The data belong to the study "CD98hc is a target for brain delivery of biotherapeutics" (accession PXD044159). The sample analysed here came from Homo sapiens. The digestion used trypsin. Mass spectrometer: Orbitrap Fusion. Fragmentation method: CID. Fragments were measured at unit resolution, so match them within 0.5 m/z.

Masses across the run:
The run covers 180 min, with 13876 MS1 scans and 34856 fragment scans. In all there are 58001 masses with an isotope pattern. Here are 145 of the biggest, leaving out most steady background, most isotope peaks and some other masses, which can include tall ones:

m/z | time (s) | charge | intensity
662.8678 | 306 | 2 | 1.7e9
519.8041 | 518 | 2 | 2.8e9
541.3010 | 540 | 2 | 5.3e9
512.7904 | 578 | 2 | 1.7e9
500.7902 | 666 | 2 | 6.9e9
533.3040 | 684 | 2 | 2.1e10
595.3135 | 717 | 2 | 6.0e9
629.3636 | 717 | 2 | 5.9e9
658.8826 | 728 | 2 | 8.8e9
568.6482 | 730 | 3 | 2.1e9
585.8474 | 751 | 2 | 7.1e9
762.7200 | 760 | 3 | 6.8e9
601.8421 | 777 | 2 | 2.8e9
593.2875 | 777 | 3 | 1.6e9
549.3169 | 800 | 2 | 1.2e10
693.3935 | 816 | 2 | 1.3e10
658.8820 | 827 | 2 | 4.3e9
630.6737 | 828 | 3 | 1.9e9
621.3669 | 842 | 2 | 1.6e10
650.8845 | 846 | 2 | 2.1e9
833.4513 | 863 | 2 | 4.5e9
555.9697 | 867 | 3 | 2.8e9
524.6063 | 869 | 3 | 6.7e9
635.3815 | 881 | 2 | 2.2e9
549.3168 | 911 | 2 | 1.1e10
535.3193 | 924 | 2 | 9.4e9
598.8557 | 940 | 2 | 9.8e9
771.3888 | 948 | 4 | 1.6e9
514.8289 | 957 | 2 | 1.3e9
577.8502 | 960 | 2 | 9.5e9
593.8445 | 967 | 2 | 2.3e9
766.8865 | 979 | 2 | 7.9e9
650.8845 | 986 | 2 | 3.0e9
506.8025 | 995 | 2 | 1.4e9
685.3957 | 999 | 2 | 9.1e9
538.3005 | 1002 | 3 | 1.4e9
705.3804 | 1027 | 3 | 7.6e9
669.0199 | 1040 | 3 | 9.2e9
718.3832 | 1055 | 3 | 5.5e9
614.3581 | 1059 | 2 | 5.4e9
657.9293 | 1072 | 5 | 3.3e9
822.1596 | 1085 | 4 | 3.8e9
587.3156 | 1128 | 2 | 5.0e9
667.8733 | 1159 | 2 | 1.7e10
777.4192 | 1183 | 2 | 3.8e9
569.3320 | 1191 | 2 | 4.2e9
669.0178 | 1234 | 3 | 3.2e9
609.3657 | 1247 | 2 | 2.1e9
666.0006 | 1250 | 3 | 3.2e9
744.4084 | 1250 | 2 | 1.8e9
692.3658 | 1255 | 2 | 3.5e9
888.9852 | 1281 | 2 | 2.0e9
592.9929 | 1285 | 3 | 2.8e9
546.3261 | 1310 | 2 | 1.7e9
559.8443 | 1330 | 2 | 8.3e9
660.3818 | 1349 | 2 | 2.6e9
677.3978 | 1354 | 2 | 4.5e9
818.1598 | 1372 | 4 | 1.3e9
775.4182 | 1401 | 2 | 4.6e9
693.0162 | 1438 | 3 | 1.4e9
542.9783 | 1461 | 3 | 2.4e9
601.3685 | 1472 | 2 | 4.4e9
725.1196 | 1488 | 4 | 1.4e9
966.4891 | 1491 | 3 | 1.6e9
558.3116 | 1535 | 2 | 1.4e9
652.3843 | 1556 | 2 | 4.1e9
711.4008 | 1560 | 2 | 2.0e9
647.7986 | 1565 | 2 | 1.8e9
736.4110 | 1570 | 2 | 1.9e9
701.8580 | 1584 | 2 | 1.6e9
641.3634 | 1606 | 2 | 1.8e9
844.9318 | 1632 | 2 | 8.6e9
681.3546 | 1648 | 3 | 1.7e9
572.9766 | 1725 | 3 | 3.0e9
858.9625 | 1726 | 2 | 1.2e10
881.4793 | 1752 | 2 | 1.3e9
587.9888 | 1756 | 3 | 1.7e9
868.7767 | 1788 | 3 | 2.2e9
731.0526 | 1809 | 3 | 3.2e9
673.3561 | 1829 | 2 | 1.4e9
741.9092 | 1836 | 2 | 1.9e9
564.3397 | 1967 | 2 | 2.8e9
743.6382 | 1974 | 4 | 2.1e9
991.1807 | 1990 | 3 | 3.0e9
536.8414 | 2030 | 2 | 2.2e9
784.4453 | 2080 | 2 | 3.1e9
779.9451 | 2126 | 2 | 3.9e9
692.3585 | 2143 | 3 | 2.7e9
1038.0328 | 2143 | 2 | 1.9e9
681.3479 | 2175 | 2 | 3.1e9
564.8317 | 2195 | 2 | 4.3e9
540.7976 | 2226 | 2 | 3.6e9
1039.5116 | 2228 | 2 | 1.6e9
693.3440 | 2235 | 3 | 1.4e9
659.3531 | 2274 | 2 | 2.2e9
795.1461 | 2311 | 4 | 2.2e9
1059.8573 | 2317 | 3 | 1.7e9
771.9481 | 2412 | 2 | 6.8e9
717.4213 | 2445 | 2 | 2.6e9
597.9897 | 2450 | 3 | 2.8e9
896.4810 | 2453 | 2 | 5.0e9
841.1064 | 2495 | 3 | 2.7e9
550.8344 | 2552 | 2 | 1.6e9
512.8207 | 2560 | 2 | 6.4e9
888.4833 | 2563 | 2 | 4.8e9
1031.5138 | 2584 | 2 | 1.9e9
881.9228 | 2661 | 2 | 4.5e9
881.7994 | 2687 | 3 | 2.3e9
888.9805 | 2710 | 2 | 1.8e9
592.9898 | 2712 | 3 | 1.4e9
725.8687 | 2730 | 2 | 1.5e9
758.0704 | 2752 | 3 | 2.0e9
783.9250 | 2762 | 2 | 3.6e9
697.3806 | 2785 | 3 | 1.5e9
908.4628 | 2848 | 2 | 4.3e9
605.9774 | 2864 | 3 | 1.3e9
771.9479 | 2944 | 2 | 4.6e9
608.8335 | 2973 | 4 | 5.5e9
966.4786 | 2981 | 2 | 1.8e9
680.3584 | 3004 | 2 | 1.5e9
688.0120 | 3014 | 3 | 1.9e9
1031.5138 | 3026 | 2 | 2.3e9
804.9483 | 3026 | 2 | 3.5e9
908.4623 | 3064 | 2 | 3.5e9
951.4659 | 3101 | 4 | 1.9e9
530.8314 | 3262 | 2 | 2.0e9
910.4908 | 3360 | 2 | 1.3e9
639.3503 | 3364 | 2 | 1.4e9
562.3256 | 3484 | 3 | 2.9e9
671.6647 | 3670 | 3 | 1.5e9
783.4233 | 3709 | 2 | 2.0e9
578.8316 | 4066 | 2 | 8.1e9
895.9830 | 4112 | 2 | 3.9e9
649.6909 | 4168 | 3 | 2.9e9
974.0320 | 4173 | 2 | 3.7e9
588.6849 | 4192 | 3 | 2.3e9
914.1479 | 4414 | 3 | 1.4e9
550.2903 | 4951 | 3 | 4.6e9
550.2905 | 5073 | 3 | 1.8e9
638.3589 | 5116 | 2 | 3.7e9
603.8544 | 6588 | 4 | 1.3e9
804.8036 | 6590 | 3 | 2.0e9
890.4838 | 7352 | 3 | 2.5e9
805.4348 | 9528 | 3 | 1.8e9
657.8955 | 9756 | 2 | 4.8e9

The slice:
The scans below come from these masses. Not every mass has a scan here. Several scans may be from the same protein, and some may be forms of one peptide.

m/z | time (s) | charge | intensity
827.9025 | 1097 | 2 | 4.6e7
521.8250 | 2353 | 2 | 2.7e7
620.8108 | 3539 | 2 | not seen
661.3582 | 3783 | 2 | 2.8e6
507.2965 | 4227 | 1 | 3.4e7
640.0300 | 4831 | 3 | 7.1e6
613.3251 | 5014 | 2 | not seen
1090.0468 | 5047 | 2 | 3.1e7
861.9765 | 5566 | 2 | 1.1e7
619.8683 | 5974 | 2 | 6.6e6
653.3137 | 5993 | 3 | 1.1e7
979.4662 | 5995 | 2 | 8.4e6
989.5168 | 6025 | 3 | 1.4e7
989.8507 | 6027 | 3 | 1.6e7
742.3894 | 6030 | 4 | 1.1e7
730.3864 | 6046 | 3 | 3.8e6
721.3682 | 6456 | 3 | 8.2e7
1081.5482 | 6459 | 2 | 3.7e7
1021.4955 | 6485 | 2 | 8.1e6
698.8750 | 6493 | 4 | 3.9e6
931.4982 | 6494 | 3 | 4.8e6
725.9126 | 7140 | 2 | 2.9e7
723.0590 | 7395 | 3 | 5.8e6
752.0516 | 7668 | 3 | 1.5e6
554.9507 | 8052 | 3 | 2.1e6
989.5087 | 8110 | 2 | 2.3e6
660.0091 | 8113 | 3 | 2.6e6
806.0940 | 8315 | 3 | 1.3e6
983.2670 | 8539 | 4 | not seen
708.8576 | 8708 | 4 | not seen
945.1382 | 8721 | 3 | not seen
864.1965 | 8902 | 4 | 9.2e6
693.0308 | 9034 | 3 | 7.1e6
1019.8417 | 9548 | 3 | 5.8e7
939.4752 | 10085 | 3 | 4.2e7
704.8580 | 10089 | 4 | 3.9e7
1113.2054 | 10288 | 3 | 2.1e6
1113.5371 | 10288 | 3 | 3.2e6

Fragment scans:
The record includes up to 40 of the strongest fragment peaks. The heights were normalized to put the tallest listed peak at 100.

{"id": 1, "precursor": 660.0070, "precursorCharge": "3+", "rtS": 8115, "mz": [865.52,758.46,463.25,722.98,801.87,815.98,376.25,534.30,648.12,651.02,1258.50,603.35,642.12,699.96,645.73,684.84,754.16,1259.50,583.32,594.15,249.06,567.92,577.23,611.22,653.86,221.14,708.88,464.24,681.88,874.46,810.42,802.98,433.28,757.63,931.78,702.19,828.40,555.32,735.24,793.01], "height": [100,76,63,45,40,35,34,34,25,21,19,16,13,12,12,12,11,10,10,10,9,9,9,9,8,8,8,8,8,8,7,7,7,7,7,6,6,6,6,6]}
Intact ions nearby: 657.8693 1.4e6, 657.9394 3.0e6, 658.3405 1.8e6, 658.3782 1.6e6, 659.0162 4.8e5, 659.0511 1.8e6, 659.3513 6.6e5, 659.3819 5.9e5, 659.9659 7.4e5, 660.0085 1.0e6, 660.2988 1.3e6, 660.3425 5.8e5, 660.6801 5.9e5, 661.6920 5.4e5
Best match: VLQLTSWDEDAWASK(+229.16)
ID confidence: 99%
From: Vinculin (VCL, P18206)
Fragment ions: 376.25 [y1], 463.25 [y2], 534.30 [y3], 555.32 [b5], 828.40 [b7], 594.15 [b10²⁺], 1258.50 [b11], 722.98 [b12²⁺], 758.46 [b13²⁺], 801.87 [b14²⁺], 874.46 [y13-H2O²⁺], 793.01 [b14-H2O²⁺], 653.86 [precursor-H2O³⁺], 464.24 [y2 M+1], 1259.50 [b11 M+1]

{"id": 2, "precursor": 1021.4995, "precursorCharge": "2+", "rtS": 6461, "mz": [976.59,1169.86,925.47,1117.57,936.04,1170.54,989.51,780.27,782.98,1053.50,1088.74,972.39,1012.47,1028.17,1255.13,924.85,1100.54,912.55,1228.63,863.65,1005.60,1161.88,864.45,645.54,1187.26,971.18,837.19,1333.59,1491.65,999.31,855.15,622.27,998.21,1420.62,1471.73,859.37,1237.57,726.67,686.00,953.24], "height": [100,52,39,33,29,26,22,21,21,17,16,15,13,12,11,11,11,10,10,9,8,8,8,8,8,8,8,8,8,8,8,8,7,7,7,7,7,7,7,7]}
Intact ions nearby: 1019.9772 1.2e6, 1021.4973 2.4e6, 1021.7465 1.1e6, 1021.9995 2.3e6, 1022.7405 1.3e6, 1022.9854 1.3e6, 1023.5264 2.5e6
Best match: (+229.16)-ASYASTDQPSWMELAR
ID confidence: 90%
From: CRACD-like protein (CRACDL, Q6NV74)
Fragment ions: 989.51 [y8], 1117.57 [y9], 1333.59 [y11], 1420.62 [y12], 1491.65 [y13], 622.27 [b4], 925.47 [b7], 1053.50 [b8], 1237.57 [b10], 972.39 [y8-NH3], 1100.54 [y9-NH3], 1012.47 [precursor-H2O²⁺]

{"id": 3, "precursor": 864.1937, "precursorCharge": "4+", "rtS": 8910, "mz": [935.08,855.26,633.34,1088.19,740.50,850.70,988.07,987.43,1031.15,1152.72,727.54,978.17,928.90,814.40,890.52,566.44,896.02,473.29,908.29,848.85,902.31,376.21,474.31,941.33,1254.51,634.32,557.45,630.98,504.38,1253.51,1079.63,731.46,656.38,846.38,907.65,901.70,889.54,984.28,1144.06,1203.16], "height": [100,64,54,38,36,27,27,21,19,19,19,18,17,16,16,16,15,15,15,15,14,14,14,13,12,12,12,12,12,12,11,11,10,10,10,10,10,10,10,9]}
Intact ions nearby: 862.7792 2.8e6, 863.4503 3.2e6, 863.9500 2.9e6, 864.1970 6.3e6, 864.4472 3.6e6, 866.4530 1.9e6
Best match: (+229.16)-DLVVAYGTTENSPVTFAHFPEDTVEQK(+229.16) selected as M+1
ID confidence: 75%
Other candidates: (+229.16)-DLVVAYGTTEN(+0.98)SPVTFAHFPEDTVEQK(+229.16), probability 10%
The extra dalton could be deamidation or an isotope peak.
From: Medium-chain acyl-CoA ligase ACSF2, mitochondrial (ACSF2, Q96CM8)
Fragment ions, assuming the first: 376.21 [y1], 504.38 [y2], 633.34 [y3], 987.43 [y15²⁺], 1031.15 [y16²⁺], 1088.19 [y17²⁺], 1152.72 [y18²⁺], 1203.16 [y19²⁺], 855.26 [y21³⁺], 557.45 [b3], 656.38 [b4], 727.54 [b5], 890.52 [b6], 740.50 [b12²⁺], 1253.51 [y20²⁺ or b21²⁺], 634.32 [y3 M+1]

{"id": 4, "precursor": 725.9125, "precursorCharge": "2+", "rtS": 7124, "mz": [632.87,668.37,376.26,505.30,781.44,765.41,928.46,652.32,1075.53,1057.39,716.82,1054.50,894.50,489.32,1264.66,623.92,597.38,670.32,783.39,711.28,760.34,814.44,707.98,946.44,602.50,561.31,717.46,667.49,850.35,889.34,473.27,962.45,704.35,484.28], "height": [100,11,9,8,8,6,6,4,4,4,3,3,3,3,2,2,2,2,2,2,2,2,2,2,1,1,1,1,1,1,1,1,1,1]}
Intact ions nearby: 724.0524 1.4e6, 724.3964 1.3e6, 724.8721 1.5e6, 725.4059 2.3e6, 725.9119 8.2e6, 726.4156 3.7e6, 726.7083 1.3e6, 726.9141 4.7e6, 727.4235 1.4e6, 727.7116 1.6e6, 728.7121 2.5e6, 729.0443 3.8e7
Best match: SVPLC(+57.02)ILYEK(+229.16)
ID confidence: 99%
From: Protein-glutamine gamma-glutamyltransferase 2 (TGM2, P21980)
Fragment ions: 376.26 [y1], 505.30 [y2], 668.37 [y3], 781.44 [y4], 894.50 [y5], 1054.50 [y6], 1264.66 [y8], 632.87 [y8²⁺], 670.32 [b6], 783.39 [b7], 946.44 [b8], 1075.53 [b9], 623.92 [y8-H2O²⁺], 652.32 [b6-H2O], 765.41 [b7-H2O], 928.46 [b8-H2O], 1057.39 [b9-H2O], 716.82 [precursor-H2O²⁺]

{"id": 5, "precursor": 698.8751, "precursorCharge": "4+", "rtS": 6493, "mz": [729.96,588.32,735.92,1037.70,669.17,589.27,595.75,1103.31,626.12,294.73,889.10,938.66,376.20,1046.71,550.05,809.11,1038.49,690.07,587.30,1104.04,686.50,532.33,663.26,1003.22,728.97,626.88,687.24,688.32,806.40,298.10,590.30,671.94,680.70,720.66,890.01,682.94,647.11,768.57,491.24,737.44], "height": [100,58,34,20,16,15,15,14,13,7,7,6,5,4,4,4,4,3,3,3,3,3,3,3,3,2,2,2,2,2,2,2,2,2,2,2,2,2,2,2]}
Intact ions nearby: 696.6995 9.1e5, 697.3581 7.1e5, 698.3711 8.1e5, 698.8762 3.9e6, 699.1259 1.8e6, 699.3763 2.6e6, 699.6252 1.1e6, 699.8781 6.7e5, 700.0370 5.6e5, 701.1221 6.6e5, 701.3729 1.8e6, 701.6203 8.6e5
Best match: (+229.16)-K(+229.16)GDILLDENC(+57.02)C(+57.02)VESLPDK(+229.16)
ID confidence: 99%
From: Switch-associated protein 70 (SWAP70, Q9UH65)
Fragment ions: 376.20 [y1], 588.32 [y3], 669.17 [y9²⁺], 587.30 [b1], 550.05 [b6²⁺], 728.97 [b9²⁺], 809.11 [b10²⁺], 889.10 [b11²⁺], 938.66 [b12²⁺], 1003.22 [b13²⁺], 1046.71 [b14²⁺], 1037.70 [b14-H2O²⁺], 1103.31 [b15²⁺ or y17²⁺], 589.27 [y3 M+1]

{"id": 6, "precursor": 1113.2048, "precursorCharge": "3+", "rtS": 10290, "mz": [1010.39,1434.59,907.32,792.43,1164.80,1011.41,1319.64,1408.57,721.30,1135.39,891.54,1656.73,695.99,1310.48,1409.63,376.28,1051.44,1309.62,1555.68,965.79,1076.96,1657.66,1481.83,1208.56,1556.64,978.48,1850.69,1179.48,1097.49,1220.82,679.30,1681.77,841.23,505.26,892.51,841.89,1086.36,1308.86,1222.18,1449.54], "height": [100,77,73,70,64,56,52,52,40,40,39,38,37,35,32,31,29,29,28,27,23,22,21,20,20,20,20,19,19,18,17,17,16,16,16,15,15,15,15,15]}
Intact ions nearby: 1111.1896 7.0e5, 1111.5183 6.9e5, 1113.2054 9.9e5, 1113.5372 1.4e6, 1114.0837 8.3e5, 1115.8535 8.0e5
Best match: (+229.16)-C(+57.02)DYENVPTTVFTPLEYGAC(+57.02)GLSEEK(+229.16)
ID confidence: 99%
From: Thioredoxin reductase 1, cytoplasmic (TXNRD1, Q16881)
Fragment ions: 376.28 [y1], 721.30 [y4], 891.54 [y6], 1051.44 [y7], 1179.48 [y9], 1681.77 [y13], 841.23 [y13²⁺], 965.79 [y15²⁺], 1164.80 [y19²⁺], 1010.39 [b6], 1208.56 [b8], 1309.62 [b9], 1408.57 [b10], 1555.68 [b11], 1656.73 [b12], 1308.86 [b21²⁺], 1481.83 [b24²⁺], 505.26 [y2 or b2], 892.51 [y6 M+1], 1011.41 [b6 M+1], 1409.63 [b10 M+1], 1556.64 [b11 M+1], 1657.66 [b12 M+1]

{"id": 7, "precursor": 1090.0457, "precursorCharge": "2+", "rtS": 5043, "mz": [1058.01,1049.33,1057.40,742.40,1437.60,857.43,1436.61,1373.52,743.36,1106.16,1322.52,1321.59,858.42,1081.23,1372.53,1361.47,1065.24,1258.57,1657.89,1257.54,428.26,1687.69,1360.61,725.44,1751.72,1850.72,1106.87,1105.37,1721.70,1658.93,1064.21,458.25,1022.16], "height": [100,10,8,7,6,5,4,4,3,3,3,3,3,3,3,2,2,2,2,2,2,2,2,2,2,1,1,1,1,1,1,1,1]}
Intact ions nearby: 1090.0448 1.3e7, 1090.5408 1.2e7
Best match: (+229.16)-VVSGM(+15.99)VNC(+57.02)N(+0.98)DDQGVLLGR
ID confidence: 25%
Other candidates: (+229.16)-VVSGM(+15.99)VN(+0.98)C(+57.02)NDDQGVLLGR, probability 20%; (+229.16)-VVSGM(+15.99)VNC(+57.02)NDDQGVLLGR selected as M+1, probability 15%; (+229.16)-VVSGM(+15.99)VNC(+57.02)NDDQ(+0.98)GVLLGR, probability 10%
From: Protein-glutamine gamma-glutamyltransferase 2 (TGM2, P21980), if the peptide is right
Fragment ions, assuming the first: 458.25 [y4], 742.40 [y7], 857.43 [y8], 1361.47 [y12], 1751.72 [y16], 428.26 [b2], 1322.52 [b10], 1437.60 [b11], 1721.70 [b14], 1081.23 [precursor-H2O²⁺], 743.36 [y7 M+1], 858.42 [y8 M+1]

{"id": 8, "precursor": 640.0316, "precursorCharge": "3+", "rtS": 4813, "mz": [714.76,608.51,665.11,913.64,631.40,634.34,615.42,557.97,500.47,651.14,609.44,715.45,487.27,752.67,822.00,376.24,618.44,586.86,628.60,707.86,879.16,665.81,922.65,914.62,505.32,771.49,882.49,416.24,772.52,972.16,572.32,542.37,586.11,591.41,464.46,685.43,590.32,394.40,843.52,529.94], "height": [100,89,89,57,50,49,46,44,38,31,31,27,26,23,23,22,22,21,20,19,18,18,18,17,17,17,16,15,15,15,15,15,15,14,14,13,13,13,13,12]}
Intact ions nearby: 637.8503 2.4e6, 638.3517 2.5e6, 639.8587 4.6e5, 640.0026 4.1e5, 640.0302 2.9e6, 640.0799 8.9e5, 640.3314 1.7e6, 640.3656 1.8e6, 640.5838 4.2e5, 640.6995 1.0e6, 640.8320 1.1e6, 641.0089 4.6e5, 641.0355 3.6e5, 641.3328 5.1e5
Best match: LYTLVLTDPDAPSRK(+229.16)
ID confidence: 99%
From: Phosphatidylethanolamine-binding protein 1 (PEBP1, P30086)
Fragment ions: 376.24 [y1], 500.47 [y7²⁺], 557.97 [y8²⁺], 608.51 [y9²⁺], 665.11 [y10²⁺], 714.76 [y11²⁺], 590.32 [b5], 572.32 [b5-H2O], 634.34 [precursor-H2O³⁺]

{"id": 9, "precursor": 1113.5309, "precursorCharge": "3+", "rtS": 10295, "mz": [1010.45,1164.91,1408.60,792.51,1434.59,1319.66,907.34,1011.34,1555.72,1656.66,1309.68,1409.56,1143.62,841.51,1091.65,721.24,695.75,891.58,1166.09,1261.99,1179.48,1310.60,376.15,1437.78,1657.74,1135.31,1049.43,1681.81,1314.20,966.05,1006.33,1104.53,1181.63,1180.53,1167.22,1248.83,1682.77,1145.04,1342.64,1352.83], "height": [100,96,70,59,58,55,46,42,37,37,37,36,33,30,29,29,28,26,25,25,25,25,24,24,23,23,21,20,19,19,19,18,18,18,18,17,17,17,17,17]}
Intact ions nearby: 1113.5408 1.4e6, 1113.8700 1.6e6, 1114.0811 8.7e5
Compared with scan 6, the neutral mass is about 0.98 Da heavier. Recurring here: scan 6's y1, y4, y9, y13, y13²⁺ and y19²⁺.
Best match: (+229.16)-C(+57.02)DYEN(+0.98)VPTTVFTPLEYGAC(+57.02)GLSEEK(+229.16)
ID confidence: 70%
From: Thioredoxin reductase 1, cytoplasmic (TXNRD1, Q16881), if the peptide is right
Fragment ions: 376.15 [y1], 721.24 [y4], 1179.48 [y9], 1342.64 [y10], 792.51 [y12²⁺], 1681.81 [y13], 841.51 [y13²⁺], 1164.91 [y19²⁺], 1309.68 [b21²⁺], 1352.83 [b22²⁺], 1104.53 [y8-H2O], 891.58 [y6 or y14²⁺], 1408.60 [b23-H2O²⁺ or y23-H2O²⁺], 1180.53 [y9 M+1], 1682.77 [y13 M+1]

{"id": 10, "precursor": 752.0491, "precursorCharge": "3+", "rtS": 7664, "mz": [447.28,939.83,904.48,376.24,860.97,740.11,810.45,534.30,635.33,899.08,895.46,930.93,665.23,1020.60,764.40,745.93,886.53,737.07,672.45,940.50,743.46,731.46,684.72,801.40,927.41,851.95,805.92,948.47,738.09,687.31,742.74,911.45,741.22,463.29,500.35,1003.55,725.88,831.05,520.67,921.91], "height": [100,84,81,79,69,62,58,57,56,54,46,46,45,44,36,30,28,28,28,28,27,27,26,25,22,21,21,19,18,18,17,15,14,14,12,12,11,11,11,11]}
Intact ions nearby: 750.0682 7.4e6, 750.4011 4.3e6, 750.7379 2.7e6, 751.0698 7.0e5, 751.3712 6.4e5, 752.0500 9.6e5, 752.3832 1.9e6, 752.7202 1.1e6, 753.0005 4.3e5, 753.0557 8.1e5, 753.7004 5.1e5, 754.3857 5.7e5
Best match: GQHLGEQLGFEFFETSAK(+229.16)
ID confidence: 90%
From: Ras-related protein Rab-3C (RAB3C, Q96E17)
Fragment ions: 376.24 [y1], 447.28 [y2], 534.30 [y3], 635.33 [y4], 764.40 [y5], 911.45 [y6], 672.45 [b12²⁺], 745.93 [b13²⁺], 810.45 [b14²⁺], 860.97 [b15²⁺], 904.48 [b16²⁺], 939.83 [b17²⁺], 687.31 [y10-H2O²⁺], 737.07 [b13-H2O²⁺], 801.40 [b14-H2O²⁺], 851.95 [b15-H2O²⁺], 895.46 [b16-H2O²⁺], 930.93 [b17-H2O²⁺]

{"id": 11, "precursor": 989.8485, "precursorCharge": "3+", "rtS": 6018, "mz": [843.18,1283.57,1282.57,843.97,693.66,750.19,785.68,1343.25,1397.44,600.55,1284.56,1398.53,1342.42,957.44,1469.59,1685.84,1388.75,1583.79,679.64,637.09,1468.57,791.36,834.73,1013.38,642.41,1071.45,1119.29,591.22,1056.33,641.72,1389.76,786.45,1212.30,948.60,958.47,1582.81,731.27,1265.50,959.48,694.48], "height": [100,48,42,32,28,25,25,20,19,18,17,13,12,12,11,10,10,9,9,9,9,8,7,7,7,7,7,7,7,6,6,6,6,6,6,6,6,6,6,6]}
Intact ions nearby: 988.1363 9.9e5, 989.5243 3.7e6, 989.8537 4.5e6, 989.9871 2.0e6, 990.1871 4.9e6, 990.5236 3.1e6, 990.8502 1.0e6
Best match: (+229.16)-K(+229.16)IDAAQNWLADPN(+0.98)GGPEGEEQIR
ID confidence: 75%
Other candidates: (+229.16)-K(+229.16)IDAAQNWLADPNGGPEGEEQIR selected as M+1, probability 5%
From: Vinculin (VCL, P18206)
Fragment ions, assuming the first: 731.27 [y6], 957.44 [y8], 1071.45 [y10], 1283.57 [y12], 642.41 [y12²⁺], 1469.59 [y14], 1582.81 [y15], 600.55 [b7²⁺], 693.66 [b8²⁺], 750.19 [b9²⁺], 785.68 [b10²⁺], 843.18 [b11²⁺], 1119.29 [b17²⁺], 1212.30 [b19²⁺], 1397.44 [b22²⁺], 1265.50 [y12-H2O], 958.47 [y8 M+1], 1284.56 [y12 M+1]

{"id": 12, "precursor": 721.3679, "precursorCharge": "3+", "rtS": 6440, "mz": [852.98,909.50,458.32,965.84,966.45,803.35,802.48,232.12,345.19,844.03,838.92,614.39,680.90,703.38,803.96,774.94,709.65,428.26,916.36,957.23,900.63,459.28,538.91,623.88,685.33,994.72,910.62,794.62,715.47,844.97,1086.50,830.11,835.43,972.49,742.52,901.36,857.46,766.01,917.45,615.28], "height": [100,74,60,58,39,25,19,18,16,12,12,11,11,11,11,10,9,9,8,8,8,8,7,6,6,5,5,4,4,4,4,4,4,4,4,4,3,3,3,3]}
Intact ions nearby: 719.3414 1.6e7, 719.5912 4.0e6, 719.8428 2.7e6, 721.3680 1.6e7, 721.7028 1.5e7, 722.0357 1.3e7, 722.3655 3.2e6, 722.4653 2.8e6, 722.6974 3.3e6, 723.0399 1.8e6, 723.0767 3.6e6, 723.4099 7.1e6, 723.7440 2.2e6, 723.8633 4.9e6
Best match: (+229.16)-VVSGMVNC(+57.02)NDDQGVLLGR
ID confidence: 99%
From: Protein-glutamine gamma-glutamyltransferase 2 (TGM2, P21980)
Fragment ions: 232.12 [y2], 345.19 [y3], 458.32 [y4], 614.39 [y6], 742.52 [y7], 857.46 [y8], 972.49 [y9], 1086.50 [y10], 623.88 [y11²⁺], 680.90 [y12²⁺], 428.26 [b2], 703.38 [b5], 802.48 [b6], 916.36 [b7], 774.94 [b12²⁺], 803.35 [b13²⁺], 852.98 [b14²⁺], 909.50 [b15²⁺], 965.84 [b16²⁺], 994.72 [b17²⁺], 685.33 [b5-H2O], 766.01 [b12-H2O²⁺], 844.03 [b14-H2O²⁺], 900.63 [b15-H2O²⁺], 957.23 [b16-H2O²⁺], 715.47 [precursor-H2O³⁺], 459.28 [y4 M+1], 615.28 [y6 M+1]

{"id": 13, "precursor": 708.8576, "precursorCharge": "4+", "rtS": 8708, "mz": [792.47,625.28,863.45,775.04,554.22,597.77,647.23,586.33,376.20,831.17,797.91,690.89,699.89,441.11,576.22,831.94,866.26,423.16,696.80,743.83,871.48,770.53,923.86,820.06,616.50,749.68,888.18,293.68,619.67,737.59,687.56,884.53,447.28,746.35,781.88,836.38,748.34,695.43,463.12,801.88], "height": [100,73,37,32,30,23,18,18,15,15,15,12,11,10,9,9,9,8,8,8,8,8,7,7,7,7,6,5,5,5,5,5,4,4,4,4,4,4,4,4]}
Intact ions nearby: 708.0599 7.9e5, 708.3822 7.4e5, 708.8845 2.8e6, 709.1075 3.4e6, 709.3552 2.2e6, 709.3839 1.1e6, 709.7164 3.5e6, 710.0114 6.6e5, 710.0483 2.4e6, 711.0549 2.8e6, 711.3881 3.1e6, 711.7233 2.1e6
Best match: (+229.16)-M(+15.99)QEAMTQEVSDVFSDTTTPIK(+229.16)
ID confidence: 50%
Other candidates: (+229.16)-MQEAM(+15.99)TQEVSDVFSDTTTPIK(+229.16), probability 40%
These differ only in where the modification sits.
From: Vinculin (VCL, P18206)
Fragment ions, assuming the first: 376.20 [y1], 586.33 [y3], 293.68 [y3²⁺], 687.56 [y4], 820.06 [y13²⁺], 884.53 [y14²⁺], 836.38 [b5], 597.77 [b8²⁺], 690.89 [b10²⁺], 748.34 [b11²⁺], 797.91 [b12²⁺]

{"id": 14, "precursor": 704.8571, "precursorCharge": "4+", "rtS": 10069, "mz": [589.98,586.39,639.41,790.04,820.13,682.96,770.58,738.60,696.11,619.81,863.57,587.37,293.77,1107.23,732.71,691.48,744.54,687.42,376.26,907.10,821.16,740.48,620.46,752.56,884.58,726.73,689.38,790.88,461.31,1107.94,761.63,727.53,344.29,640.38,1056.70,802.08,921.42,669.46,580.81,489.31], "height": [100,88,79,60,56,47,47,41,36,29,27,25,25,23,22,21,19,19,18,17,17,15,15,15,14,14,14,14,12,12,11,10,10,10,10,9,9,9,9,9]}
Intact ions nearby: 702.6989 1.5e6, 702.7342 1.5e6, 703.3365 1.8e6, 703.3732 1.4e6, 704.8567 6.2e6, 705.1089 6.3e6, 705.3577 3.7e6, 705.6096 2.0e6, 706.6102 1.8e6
Best match: (+229.16)-MQEAMTQEVSDVFSDTTTPIK(+229.16)
ID confidence: 99%
From: Vinculin (VCL, P18206)
Fragment ions: 376.26 [y1], 586.39 [y3], 293.77 [y3²⁺], 687.42 [y4], 344.29 [y4²⁺], 619.81 [y9²⁺], 726.73 [y11²⁺], 770.58 [y12²⁺], 820.13 [y13²⁺], 884.58 [y14²⁺], 689.38 [b4], 921.42 [b6], 639.41 [b9²⁺], 682.96 [b10²⁺], 740.48 [b11²⁺], 790.04 [b12²⁺], 863.57 [b13²⁺], 907.10 [b14²⁺], 1107.23 [b18-H2O²⁺], 461.31 [a2 or b6²⁺], 489.31 [y2 or b2], 669.46 [y10²⁺ or y4-H2O], 587.37 [y3 M+1]

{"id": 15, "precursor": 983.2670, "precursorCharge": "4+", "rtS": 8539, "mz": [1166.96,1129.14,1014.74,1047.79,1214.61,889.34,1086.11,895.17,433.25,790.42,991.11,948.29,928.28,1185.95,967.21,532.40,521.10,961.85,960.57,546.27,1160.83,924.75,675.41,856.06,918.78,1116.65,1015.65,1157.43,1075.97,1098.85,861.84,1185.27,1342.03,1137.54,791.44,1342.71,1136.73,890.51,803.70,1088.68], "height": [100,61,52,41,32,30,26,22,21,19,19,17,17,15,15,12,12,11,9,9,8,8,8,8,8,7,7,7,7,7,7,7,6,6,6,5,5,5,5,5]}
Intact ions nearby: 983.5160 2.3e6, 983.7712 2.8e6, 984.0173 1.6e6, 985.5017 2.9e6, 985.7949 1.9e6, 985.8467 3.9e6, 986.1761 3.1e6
Best match: (+229.16)-WSGPLSLQEVDEQPQHPLHVTYAGAAVDELGK(+229.16)
ID confidence: 90%
From: Phosphatidylethanolamine-binding protein 1 (PEBP1, P30086)
Fragment ions: 433.25 [y2], 546.27 [y3], 675.41 [y4], 790.42 [y5], 889.34 [y6], 960.57 [y7], 1088.68 [y9], 1116.65 [y19²⁺], 924.75 [b22³⁺], 948.29 [b23³⁺], 967.21 [b24³⁺], 991.11 [b25³⁺], 1014.74 [b26³⁺], 1047.79 [b27³⁺], 1129.14 [b29³⁺], 1166.96 [b30³⁺], 1185.95 [b31³⁺], 532.40 [a3], 1086.11 [b28³⁺ or y28-H2O³⁺], 791.44 [y5 M+1], 890.51 [y6 M+1]

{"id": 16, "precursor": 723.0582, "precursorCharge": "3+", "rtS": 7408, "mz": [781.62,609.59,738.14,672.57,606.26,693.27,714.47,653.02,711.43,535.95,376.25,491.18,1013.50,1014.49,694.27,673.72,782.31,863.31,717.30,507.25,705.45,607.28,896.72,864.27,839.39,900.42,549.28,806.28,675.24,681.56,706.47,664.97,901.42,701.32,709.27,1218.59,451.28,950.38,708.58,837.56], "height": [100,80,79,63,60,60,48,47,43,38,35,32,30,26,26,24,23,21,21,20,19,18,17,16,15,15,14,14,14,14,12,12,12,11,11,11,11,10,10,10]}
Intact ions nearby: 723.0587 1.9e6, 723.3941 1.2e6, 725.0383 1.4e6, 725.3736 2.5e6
Best match: (+229.16)-SVEQQVIGFSGLSDDK(+229.16)
ID confidence: 99%
From: BAG family molecular chaperone regulator 5 (BAG5, Q9UL15)
Fragment ions: 376.25 [y1], 491.18 [y2], 606.26 [y3], 693.27 [y4], 806.28 [y5], 863.31 [y6], 950.38 [y7], 549.28 [y8²⁺], 900.42 [b6], 1013.50 [b7], 507.25 [b7²⁺], 535.95 [b8²⁺], 609.59 [b9²⁺], 653.02 [b10²⁺], 681.56 [b11²⁺], 738.14 [b12²⁺], 781.62 [b13²⁺], 839.39 [b14²⁺], 896.72 [b15²⁺], 672.57 [b11-H2O²⁺], 717.30 [precursor-H2O³⁺], 607.28 [y3 M+1], 694.27 [y4 M+1]

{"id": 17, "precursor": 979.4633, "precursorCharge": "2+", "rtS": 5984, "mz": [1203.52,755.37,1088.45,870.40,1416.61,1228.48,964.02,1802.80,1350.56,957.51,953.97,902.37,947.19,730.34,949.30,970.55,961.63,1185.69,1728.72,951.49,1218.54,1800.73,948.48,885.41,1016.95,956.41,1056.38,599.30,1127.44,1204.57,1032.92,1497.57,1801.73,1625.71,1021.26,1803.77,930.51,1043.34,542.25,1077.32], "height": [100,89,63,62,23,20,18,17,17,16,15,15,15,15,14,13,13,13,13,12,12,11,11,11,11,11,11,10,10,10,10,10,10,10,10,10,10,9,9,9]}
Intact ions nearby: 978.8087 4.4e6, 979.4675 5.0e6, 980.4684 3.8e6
Best match: (+229.16)-PSQGMTAADDFFQGTR
ID confidence: 99%
From: Dihydropyrimidinase-related protein 1 (CRMP1, Q14194)
Fragment ions: 755.37 [y6], 870.40 [y7], 1056.38 [y9], 1127.44 [y10], 1228.48 [y11], 1416.61 [y13], 542.25 [b3], 599.30 [b4], 730.34 [b5], 902.37 [b7], 1088.45 [b9], 1203.52 [b10], 1350.56 [b11], 1497.57 [b12], 1625.71 [b13], 885.41 [b7-NH3], 956.41 [b8-NH3], 970.55 [precursor-H2O²⁺], 1204.57 [b10 M+1]

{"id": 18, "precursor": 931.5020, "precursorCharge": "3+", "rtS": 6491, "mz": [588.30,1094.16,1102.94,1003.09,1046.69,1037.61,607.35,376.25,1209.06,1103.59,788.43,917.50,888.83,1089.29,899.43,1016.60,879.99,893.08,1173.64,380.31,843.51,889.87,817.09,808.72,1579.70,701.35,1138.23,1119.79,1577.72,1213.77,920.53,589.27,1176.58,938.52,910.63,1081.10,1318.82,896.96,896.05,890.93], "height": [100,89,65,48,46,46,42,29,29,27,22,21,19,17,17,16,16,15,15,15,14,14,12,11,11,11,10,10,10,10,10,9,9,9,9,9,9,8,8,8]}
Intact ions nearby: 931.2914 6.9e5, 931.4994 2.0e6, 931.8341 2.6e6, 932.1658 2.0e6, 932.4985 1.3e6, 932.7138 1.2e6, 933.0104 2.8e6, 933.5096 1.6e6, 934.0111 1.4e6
The same neutral mass as scan 5, at another charge and at about the same time. Recurring here: scan 5's b10²⁺, b11²⁺, b12²⁺, b13²⁺, b14²⁺, y1 and y3.
Best match: (+229.16)-K(+229.16)GDILLDENC(+57.02)C(+57.02)VESLPDK(+229.16)
ID confidence: 99%
From: Switch-associated protein 70 (SWAP70, Q9UH65)
Fragment ions: 376.25 [y1], 588.30 [y3], 701.35 [y4], 788.43 [y5], 917.50 [y6], 1016.60 [y7], 1176.58 [y8], 1579.70 [y11], 380.31 [b3²⁺], 1213.77 [b7], 607.35 [b7²⁺], 808.72 [b10²⁺], 888.83 [b11²⁺], 938.52 [b12²⁺], 1003.09 [b13²⁺], 1046.69 [b14²⁺], 1102.94 [b15²⁺], 1209.06 [b17²⁺], 899.43 [y6-H2O], 896.05 [y13-NH3²⁺], 879.99 [b11-H2O²⁺], 1037.61 [b14-H2O²⁺], 1094.16 [b15-H2O²⁺], 589.27 [y3 M+1]

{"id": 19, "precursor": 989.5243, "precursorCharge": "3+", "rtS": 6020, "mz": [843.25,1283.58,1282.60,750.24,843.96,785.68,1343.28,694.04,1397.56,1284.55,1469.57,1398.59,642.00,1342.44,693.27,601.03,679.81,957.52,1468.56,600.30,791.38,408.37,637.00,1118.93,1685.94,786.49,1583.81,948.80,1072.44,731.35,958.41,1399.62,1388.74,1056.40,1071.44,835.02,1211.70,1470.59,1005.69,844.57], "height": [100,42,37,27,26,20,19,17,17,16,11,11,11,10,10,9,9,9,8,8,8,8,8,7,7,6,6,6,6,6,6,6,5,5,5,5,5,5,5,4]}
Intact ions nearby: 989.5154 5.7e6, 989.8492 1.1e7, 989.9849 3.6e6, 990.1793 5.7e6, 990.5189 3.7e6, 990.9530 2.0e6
Best match: (+229.16)-K(+229.16)IDAAQNWLADPNGGPEGEEQIR
ID confidence: 90%
From: Vinculin (VCL, P18206)
Fragment ions: 731.35 [y6], 1071.44 [y10], 1282.60 [y12], 642.00 [y12²⁺], 1397.56 [y13], 1468.56 [y14], 791.38 [y15²⁺], 408.37 [b3²⁺], 957.52 [b5], 600.30 [b7²⁺], 693.27 [b8²⁺], 750.24 [b9²⁺], 785.68 [b10²⁺], 843.25 [b11²⁺], 948.80 [b13²⁺], 1211.70 [b19²⁺], 958.41 [b5 M+1], 1398.59 [y13 M+1]

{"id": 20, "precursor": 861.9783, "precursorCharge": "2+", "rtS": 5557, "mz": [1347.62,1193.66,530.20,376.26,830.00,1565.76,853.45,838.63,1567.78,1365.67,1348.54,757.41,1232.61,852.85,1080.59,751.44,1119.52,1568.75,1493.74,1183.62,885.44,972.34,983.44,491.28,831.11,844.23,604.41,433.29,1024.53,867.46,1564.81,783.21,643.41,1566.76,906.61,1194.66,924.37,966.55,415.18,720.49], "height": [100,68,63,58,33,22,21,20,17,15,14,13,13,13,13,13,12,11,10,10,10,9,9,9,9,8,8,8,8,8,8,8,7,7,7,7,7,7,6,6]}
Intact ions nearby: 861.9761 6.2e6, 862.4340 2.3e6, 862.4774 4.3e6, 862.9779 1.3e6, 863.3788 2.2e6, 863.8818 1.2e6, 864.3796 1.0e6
Best match: not identified

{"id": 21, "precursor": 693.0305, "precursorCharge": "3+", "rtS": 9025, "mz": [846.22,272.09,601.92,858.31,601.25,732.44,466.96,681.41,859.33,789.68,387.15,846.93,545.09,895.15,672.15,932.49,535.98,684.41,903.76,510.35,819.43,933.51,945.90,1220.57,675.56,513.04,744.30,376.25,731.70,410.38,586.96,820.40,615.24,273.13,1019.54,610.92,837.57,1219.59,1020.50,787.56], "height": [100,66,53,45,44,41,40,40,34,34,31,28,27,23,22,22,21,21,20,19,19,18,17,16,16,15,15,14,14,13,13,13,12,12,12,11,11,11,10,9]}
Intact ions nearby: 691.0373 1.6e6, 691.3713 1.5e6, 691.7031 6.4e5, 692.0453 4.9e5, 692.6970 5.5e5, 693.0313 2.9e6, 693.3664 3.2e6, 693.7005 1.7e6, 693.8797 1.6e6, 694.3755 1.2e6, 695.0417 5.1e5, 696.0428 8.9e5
Best match: (+229.16)-ISQNFLSSINEDIDPR
ID confidence: 99%
From: Active breakpoint cluster region-related protein (ABR, Q12979)
Fragment ions: 272.09 [y2], 387.15 [y3], 615.24 [y5], 744.30 [y6], 858.31 [y7], 819.43 [b5], 410.38 [b5²⁺], 932.49 [b6], 466.96 [b6²⁺], 1019.54 [b7], 510.35 [b7²⁺], 1219.59 [b9], 731.70 [b11²⁺], 789.68 [b12²⁺], 846.22 [b13²⁺], 903.76 [b14²⁺], 601.25 [b9-H2O²⁺], 820.40 [b5 M+1]

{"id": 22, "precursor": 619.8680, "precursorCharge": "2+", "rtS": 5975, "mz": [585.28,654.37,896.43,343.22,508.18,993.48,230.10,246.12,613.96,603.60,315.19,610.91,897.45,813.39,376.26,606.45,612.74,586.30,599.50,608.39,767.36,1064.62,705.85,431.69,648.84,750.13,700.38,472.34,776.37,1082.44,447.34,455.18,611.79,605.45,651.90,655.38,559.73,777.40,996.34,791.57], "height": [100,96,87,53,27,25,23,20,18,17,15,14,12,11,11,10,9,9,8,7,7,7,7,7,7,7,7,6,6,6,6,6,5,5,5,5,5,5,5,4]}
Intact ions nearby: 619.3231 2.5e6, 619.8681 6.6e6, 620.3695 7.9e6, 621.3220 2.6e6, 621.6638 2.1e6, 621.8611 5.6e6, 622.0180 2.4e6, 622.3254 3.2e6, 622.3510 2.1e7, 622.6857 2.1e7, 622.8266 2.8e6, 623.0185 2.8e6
Best match: (+229.16)-IPVDLPEAR
ID confidence: 99%
From: Interleukin-17B (IL17B, Q9UHF5)
Fragment ions: 246.12 [y2], 472.34 [y4], 585.28 [y5], 700.38 [y6], 896.43 [y8], 343.22 [b1], 654.37 [b4], 767.36 [b5], 993.48 [b7], 1064.62 [b8], 455.18 [y4-NH3], 315.19 [a1], 610.91 [precursor-H2O²⁺], 586.30 [y5 M+1], 655.38 [b4 M+1], 897.45 [y8 M+1]

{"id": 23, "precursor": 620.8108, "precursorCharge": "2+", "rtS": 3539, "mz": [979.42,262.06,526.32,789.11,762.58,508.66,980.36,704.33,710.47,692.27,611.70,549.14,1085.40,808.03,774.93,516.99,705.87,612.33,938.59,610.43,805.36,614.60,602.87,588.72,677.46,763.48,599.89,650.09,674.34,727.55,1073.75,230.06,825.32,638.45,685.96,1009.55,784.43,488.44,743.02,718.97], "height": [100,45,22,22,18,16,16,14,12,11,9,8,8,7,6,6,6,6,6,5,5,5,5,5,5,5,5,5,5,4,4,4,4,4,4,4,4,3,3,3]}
Best match: (+229.16)-WFEATDSR
ID confidence: 90%
From: Isoform 1 of TRIO and F-actin-binding protein (TRIOBP, Q9H2D6-5) (or a close relative)
Fragment ions: 262.06 [y2], 549.14 [y5], 825.32 [y7], 692.27 [b3], 979.42 [b6], 674.34 [b3-H2O], 611.70 [precursor-H2O²⁺], 980.36 [b6 M+1]

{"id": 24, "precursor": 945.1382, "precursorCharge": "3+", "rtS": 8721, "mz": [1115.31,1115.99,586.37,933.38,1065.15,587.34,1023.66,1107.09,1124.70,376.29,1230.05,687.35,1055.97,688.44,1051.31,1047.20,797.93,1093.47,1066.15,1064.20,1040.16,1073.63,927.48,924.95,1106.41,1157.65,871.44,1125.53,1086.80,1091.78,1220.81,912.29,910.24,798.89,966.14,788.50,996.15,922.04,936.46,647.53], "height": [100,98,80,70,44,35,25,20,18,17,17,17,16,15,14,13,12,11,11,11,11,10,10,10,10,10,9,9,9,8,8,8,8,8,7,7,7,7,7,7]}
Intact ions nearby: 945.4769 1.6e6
Best match: (+229.16)-M(+15.99)QEAMTQEVSDVFSDTTTPIK(+229.16) selected as M+1
ID confidence: 70%
Other candidates: (+229.16)-M(+15.99)QEAMTQ(+0.98)EVSDVFSDTTTPIK(+229.16), probability 5%; (+229.16)-M(+15.99)Q(+0.98)EAMTQEVSDVFSDTTTPIK(+229.16), probability 5%; (+229.16)-MQEAM(+15.99)TQ(+0.98)EVSDVFSDTTTPIK(+229.16), probability 5%
From: Vinculin (VCL, P18206)
Fragment ions, assuming the first: 376.29 [y1], 586.37 [y3], 687.35 [y4], 788.50 [y5], 647.53 [b9²⁺], 797.93 [b12²⁺], 1115.31 [b18-H2O²⁺], 871.44 [b13²⁺ or y6-H2O], 1073.63 [b17²⁺ or y8-H2O], 1091.78 [y8 or y18-NH3²⁺], 587.34 [y3 M+1]

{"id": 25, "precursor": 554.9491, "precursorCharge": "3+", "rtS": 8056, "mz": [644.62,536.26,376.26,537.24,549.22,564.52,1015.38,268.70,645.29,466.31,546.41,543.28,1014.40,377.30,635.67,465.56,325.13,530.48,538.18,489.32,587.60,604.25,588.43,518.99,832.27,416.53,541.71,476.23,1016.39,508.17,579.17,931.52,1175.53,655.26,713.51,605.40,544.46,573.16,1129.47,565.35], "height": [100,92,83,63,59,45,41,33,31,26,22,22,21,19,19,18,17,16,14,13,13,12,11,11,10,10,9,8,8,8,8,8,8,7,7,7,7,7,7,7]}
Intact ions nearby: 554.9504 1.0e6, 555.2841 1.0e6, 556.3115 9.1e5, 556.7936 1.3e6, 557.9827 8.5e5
Best match: no confident match

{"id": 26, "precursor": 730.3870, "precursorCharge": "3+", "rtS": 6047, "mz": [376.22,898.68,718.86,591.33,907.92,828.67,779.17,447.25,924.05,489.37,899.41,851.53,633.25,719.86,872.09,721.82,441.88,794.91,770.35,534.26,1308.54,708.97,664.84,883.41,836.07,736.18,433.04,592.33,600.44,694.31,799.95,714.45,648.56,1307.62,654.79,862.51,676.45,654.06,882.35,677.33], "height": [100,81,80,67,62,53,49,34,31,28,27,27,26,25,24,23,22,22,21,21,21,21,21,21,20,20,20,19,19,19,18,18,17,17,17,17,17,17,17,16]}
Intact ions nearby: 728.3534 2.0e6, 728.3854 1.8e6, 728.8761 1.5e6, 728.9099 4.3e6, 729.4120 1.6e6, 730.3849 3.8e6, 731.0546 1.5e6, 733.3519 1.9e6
Best match: QEYVLTQQGFIYQGSAK(+229.16)
ID confidence: 99%
From: Protein-glutamine gamma-glutamyltransferase 2 (TGM2, P21980)
Fragment ions: 376.22 [y1], 447.25 [y2], 534.26 [y3], 591.33 [y4], 882.35 [y6], 441.88 [y6²⁺], 600.44 [y9²⁺], 664.84 [y10²⁺], 779.17 [y12²⁺], 633.25 [b5], 862.51 [b7], 1307.62 [b11], 654.79 [b11²⁺], 736.18 [b12²⁺], 799.95 [b13²⁺], 828.67 [b14²⁺], 872.09 [b15²⁺], 907.92 [b16²⁺], 898.68 [b16-H2O²⁺], 592.33 [y4 M+1]

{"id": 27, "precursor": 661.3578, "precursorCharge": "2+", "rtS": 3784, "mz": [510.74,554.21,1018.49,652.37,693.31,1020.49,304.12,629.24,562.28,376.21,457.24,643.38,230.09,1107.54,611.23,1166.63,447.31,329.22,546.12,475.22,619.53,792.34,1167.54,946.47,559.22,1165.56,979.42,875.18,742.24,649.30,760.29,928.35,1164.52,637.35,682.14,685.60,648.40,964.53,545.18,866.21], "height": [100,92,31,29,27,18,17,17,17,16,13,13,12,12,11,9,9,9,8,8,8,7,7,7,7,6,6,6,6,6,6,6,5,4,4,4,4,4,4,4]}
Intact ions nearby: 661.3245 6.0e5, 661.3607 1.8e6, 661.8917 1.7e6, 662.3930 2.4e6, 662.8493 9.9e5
Best match: TISPMVMDAK(+229.16)
ID confidence: 99%
From: Vinculin (VCL, P18206)
Fragment ions: 376.21 [y1], 447.31 [y2], 562.28 [y3], 693.31 [y4], 792.34 [y5], 1020.49 [y7], 510.74 [y7²⁺], 1107.54 [y8], 554.21 [y8²⁺], 629.24 [b6], 760.29 [b7], 946.47 [b9], 611.23 [b6-H2O], 742.24 [b7-H2O], 928.35 [b9-H2O], 652.37 [precursor-H2O²⁺]

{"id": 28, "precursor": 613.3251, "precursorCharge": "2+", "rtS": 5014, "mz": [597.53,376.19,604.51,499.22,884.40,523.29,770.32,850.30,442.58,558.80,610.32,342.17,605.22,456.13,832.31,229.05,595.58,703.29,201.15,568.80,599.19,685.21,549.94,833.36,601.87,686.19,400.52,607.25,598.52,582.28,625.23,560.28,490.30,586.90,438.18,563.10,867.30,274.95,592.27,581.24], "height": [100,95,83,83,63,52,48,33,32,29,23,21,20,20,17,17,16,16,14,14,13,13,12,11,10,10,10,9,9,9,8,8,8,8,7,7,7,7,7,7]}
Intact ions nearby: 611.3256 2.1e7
Best match: no confident match

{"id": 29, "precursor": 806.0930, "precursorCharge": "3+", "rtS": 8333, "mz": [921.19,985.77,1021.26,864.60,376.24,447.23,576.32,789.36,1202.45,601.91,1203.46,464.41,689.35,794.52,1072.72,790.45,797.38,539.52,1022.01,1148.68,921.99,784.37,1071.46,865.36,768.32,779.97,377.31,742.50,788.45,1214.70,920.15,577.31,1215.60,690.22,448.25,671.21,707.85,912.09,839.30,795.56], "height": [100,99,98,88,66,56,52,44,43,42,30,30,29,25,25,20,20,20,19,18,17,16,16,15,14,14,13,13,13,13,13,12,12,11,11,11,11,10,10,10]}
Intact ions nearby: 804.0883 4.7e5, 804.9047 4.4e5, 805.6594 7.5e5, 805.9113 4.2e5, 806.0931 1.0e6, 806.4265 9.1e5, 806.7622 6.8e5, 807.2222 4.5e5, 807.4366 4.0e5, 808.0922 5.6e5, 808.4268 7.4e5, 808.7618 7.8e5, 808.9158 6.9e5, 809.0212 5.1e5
Best match: (+229.16)-GQMDQPANMPDSILLEAK(+229.16)
ID confidence: 90%
From: Pogo transposable element with ZNF domain (POGZ, Q7Z3K3)
Fragment ions: 376.24 [y1], 447.23 [y2], 576.32 [y3], 689.35 [y4], 1214.70 [y9], 789.36 [b5], 1071.46 [b8], 1202.45 [b9], 601.91 [b9²⁺], 707.85 [b11²⁺], 864.60 [b14²⁺], 921.19 [b15²⁺], 985.77 [b16²⁺], 1021.26 [b17²⁺], 784.37 [y5-H2O], 742.50 [b12-H2O²⁺], 912.09 [b15-H2O²⁺], 377.31 [y1 M+1], 448.25 [y2 M+1], 577.31 [y3 M+1], 690.22 [y4 M+1], 790.45 [b5 M+1], 1203.46 [b9 M+1], 1215.60 [y9 M+1]

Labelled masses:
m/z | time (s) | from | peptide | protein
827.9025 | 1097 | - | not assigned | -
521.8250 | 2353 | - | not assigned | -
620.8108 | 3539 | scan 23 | (+229.16)-WFEATDSR | TRIOBP (or a close relative)
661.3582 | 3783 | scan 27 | TISPMVMDAK(+229.16) | VCL
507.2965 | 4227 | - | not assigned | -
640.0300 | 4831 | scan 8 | LYTLVLTDPDAPSRK(+229.16) | PEBP1
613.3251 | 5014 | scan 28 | not assigned | -
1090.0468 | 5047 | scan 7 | (+229.16)-VVSGM(+15.99)VNC(+57.02)N(+0.98)DDQGVLLGR (only a guess) | TGM2, if the peptide is right
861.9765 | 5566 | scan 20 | not assigned | -
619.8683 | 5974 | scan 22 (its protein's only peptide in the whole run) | (+229.16)-IPVDLPEAR | IL17B (rests on one peptide)
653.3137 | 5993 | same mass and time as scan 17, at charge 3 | (+229.16)-PSQGMTAADDFFQGTR | CRMP1
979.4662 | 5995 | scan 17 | (+229.16)-PSQGMTAADDFFQGTR | CRMP1
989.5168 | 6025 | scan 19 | (+229.16)-K(+229.16)IDAAQNWLADPNGGPEGEEQIR | VCL
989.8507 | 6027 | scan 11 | (+229.16)-K(+229.16)IDAAQNWLADPN(+0.98)GGPEGEEQIR (modification uncertain) | VCL
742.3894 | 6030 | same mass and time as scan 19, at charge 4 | (+229.16)-K(+229.16)IDAAQNWLADPNGGPEGEEQIR | VCL
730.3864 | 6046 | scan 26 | QEYVLTQQGFIYQGSAK(+229.16) | TGM2
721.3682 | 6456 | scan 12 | (+229.16)-VVSGMVNC(+57.02)NDDQGVLLGR | TGM2
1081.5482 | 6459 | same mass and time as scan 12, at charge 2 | (+229.16)-VVSGMVNC(+57.02)NDDQGVLLGR | TGM2
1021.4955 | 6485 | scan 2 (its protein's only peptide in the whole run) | (+229.16)-ASYASTDQPSWMELAR | CRACDL (rests on one peptide)
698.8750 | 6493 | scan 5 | (+229.16)-K(+229.16)GDILLDENC(+57.02)C(+57.02)VESLPDK(+229.16) | SWAP70
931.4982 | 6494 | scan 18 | (+229.16)-K(+229.16)GDILLDENC(+57.02)C(+57.02)VESLPDK(+229.16) | SWAP70
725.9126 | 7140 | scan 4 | SVPLC(+57.02)ILYEK(+229.16) | TGM2
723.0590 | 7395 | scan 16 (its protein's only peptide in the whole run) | (+229.16)-SVEQQVIGFSGLSDDK(+229.16) | BAG5 (rests on one peptide)
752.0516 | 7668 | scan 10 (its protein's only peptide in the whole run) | GQHLGEQLGFEFFETSAK(+229.16) | RAB3C (rests on one peptide)
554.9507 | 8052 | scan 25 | not assigned | -
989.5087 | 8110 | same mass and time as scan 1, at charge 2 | VLQLTSWDEDAWASK(+229.16) | VCL
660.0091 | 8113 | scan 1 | VLQLTSWDEDAWASK(+229.16) | VCL
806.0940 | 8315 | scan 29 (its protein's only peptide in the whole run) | (+229.16)-GQMDQPANMPDSILLEAK(+229.16) | POGZ (rests on one peptide)
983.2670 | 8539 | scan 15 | (+229.16)-WSGPLSLQEVDEQPQHPLHVTYAGAAVDELGK(+229.16) | PEBP1
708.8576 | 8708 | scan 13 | (+229.16)-M(+15.99)QEAMTQEVSDVFSDTTTPIK(+229.16) (site uncertain) | VCL
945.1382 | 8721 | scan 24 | (+229.16)-M(+15.99)QEAMTQEVSDVFSDTTTPIK(+229.16) selected as M+1 (modification uncertain) | VCL
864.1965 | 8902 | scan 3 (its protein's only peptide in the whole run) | (+229.16)-DLVVAYGTTENSPVTFAHFPEDTVEQK(+229.16) selected as M+1 (uncertain) | ACSF2 (rests on one peptide)
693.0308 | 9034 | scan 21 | (+229.16)-ISQNFLSSINEDIDPR | ABR
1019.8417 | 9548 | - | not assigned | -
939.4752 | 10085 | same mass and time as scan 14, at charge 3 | (+229.16)-MQEAMTQEVSDVFSDTTTPIK(+229.16) | VCL
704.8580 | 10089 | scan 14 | (+229.16)-MQEAMTQEVSDVFSDTTTPIK(+229.16) | VCL
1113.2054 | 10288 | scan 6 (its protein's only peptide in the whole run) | (+229.16)-C(+57.02)DYENVPTTVFTPLEYGAC(+57.02)GLSEEK(+229.16) | TXNRD1 (rests on one peptide)
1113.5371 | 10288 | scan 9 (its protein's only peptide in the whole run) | (+229.16)-C(+57.02)DYEN(+0.98)VPTTVFTPLEYGAC(+57.02)GLSEEK(+229.16) (uncertain) | TXNRD1, if the peptide is right (rests on one peptide)

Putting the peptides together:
- Scans 1, 11, 13, 14, 19, 24 and 27: 4 peptides of Vinculin (VCL, P18206). These scans cover residues 247-261, 387-409, 587-607 and 793-802 of its 1134 residues.
- Scans 4, 12 and 26: 3 peptides of Protein-glutamine gamma-glutamyltransferase 2 (TGM2, P21980). These scans cover residues 157-173, 223-240 and 541-550 of its 687 residues. Scan 7 may belong here too.
- Scans 8 and 15: 2 peptides of Phosphatidylethanolamine-binding protein 1 (PEBP1, P30086). These scans cover residues 8-39 and 63-77 of its 187 residues.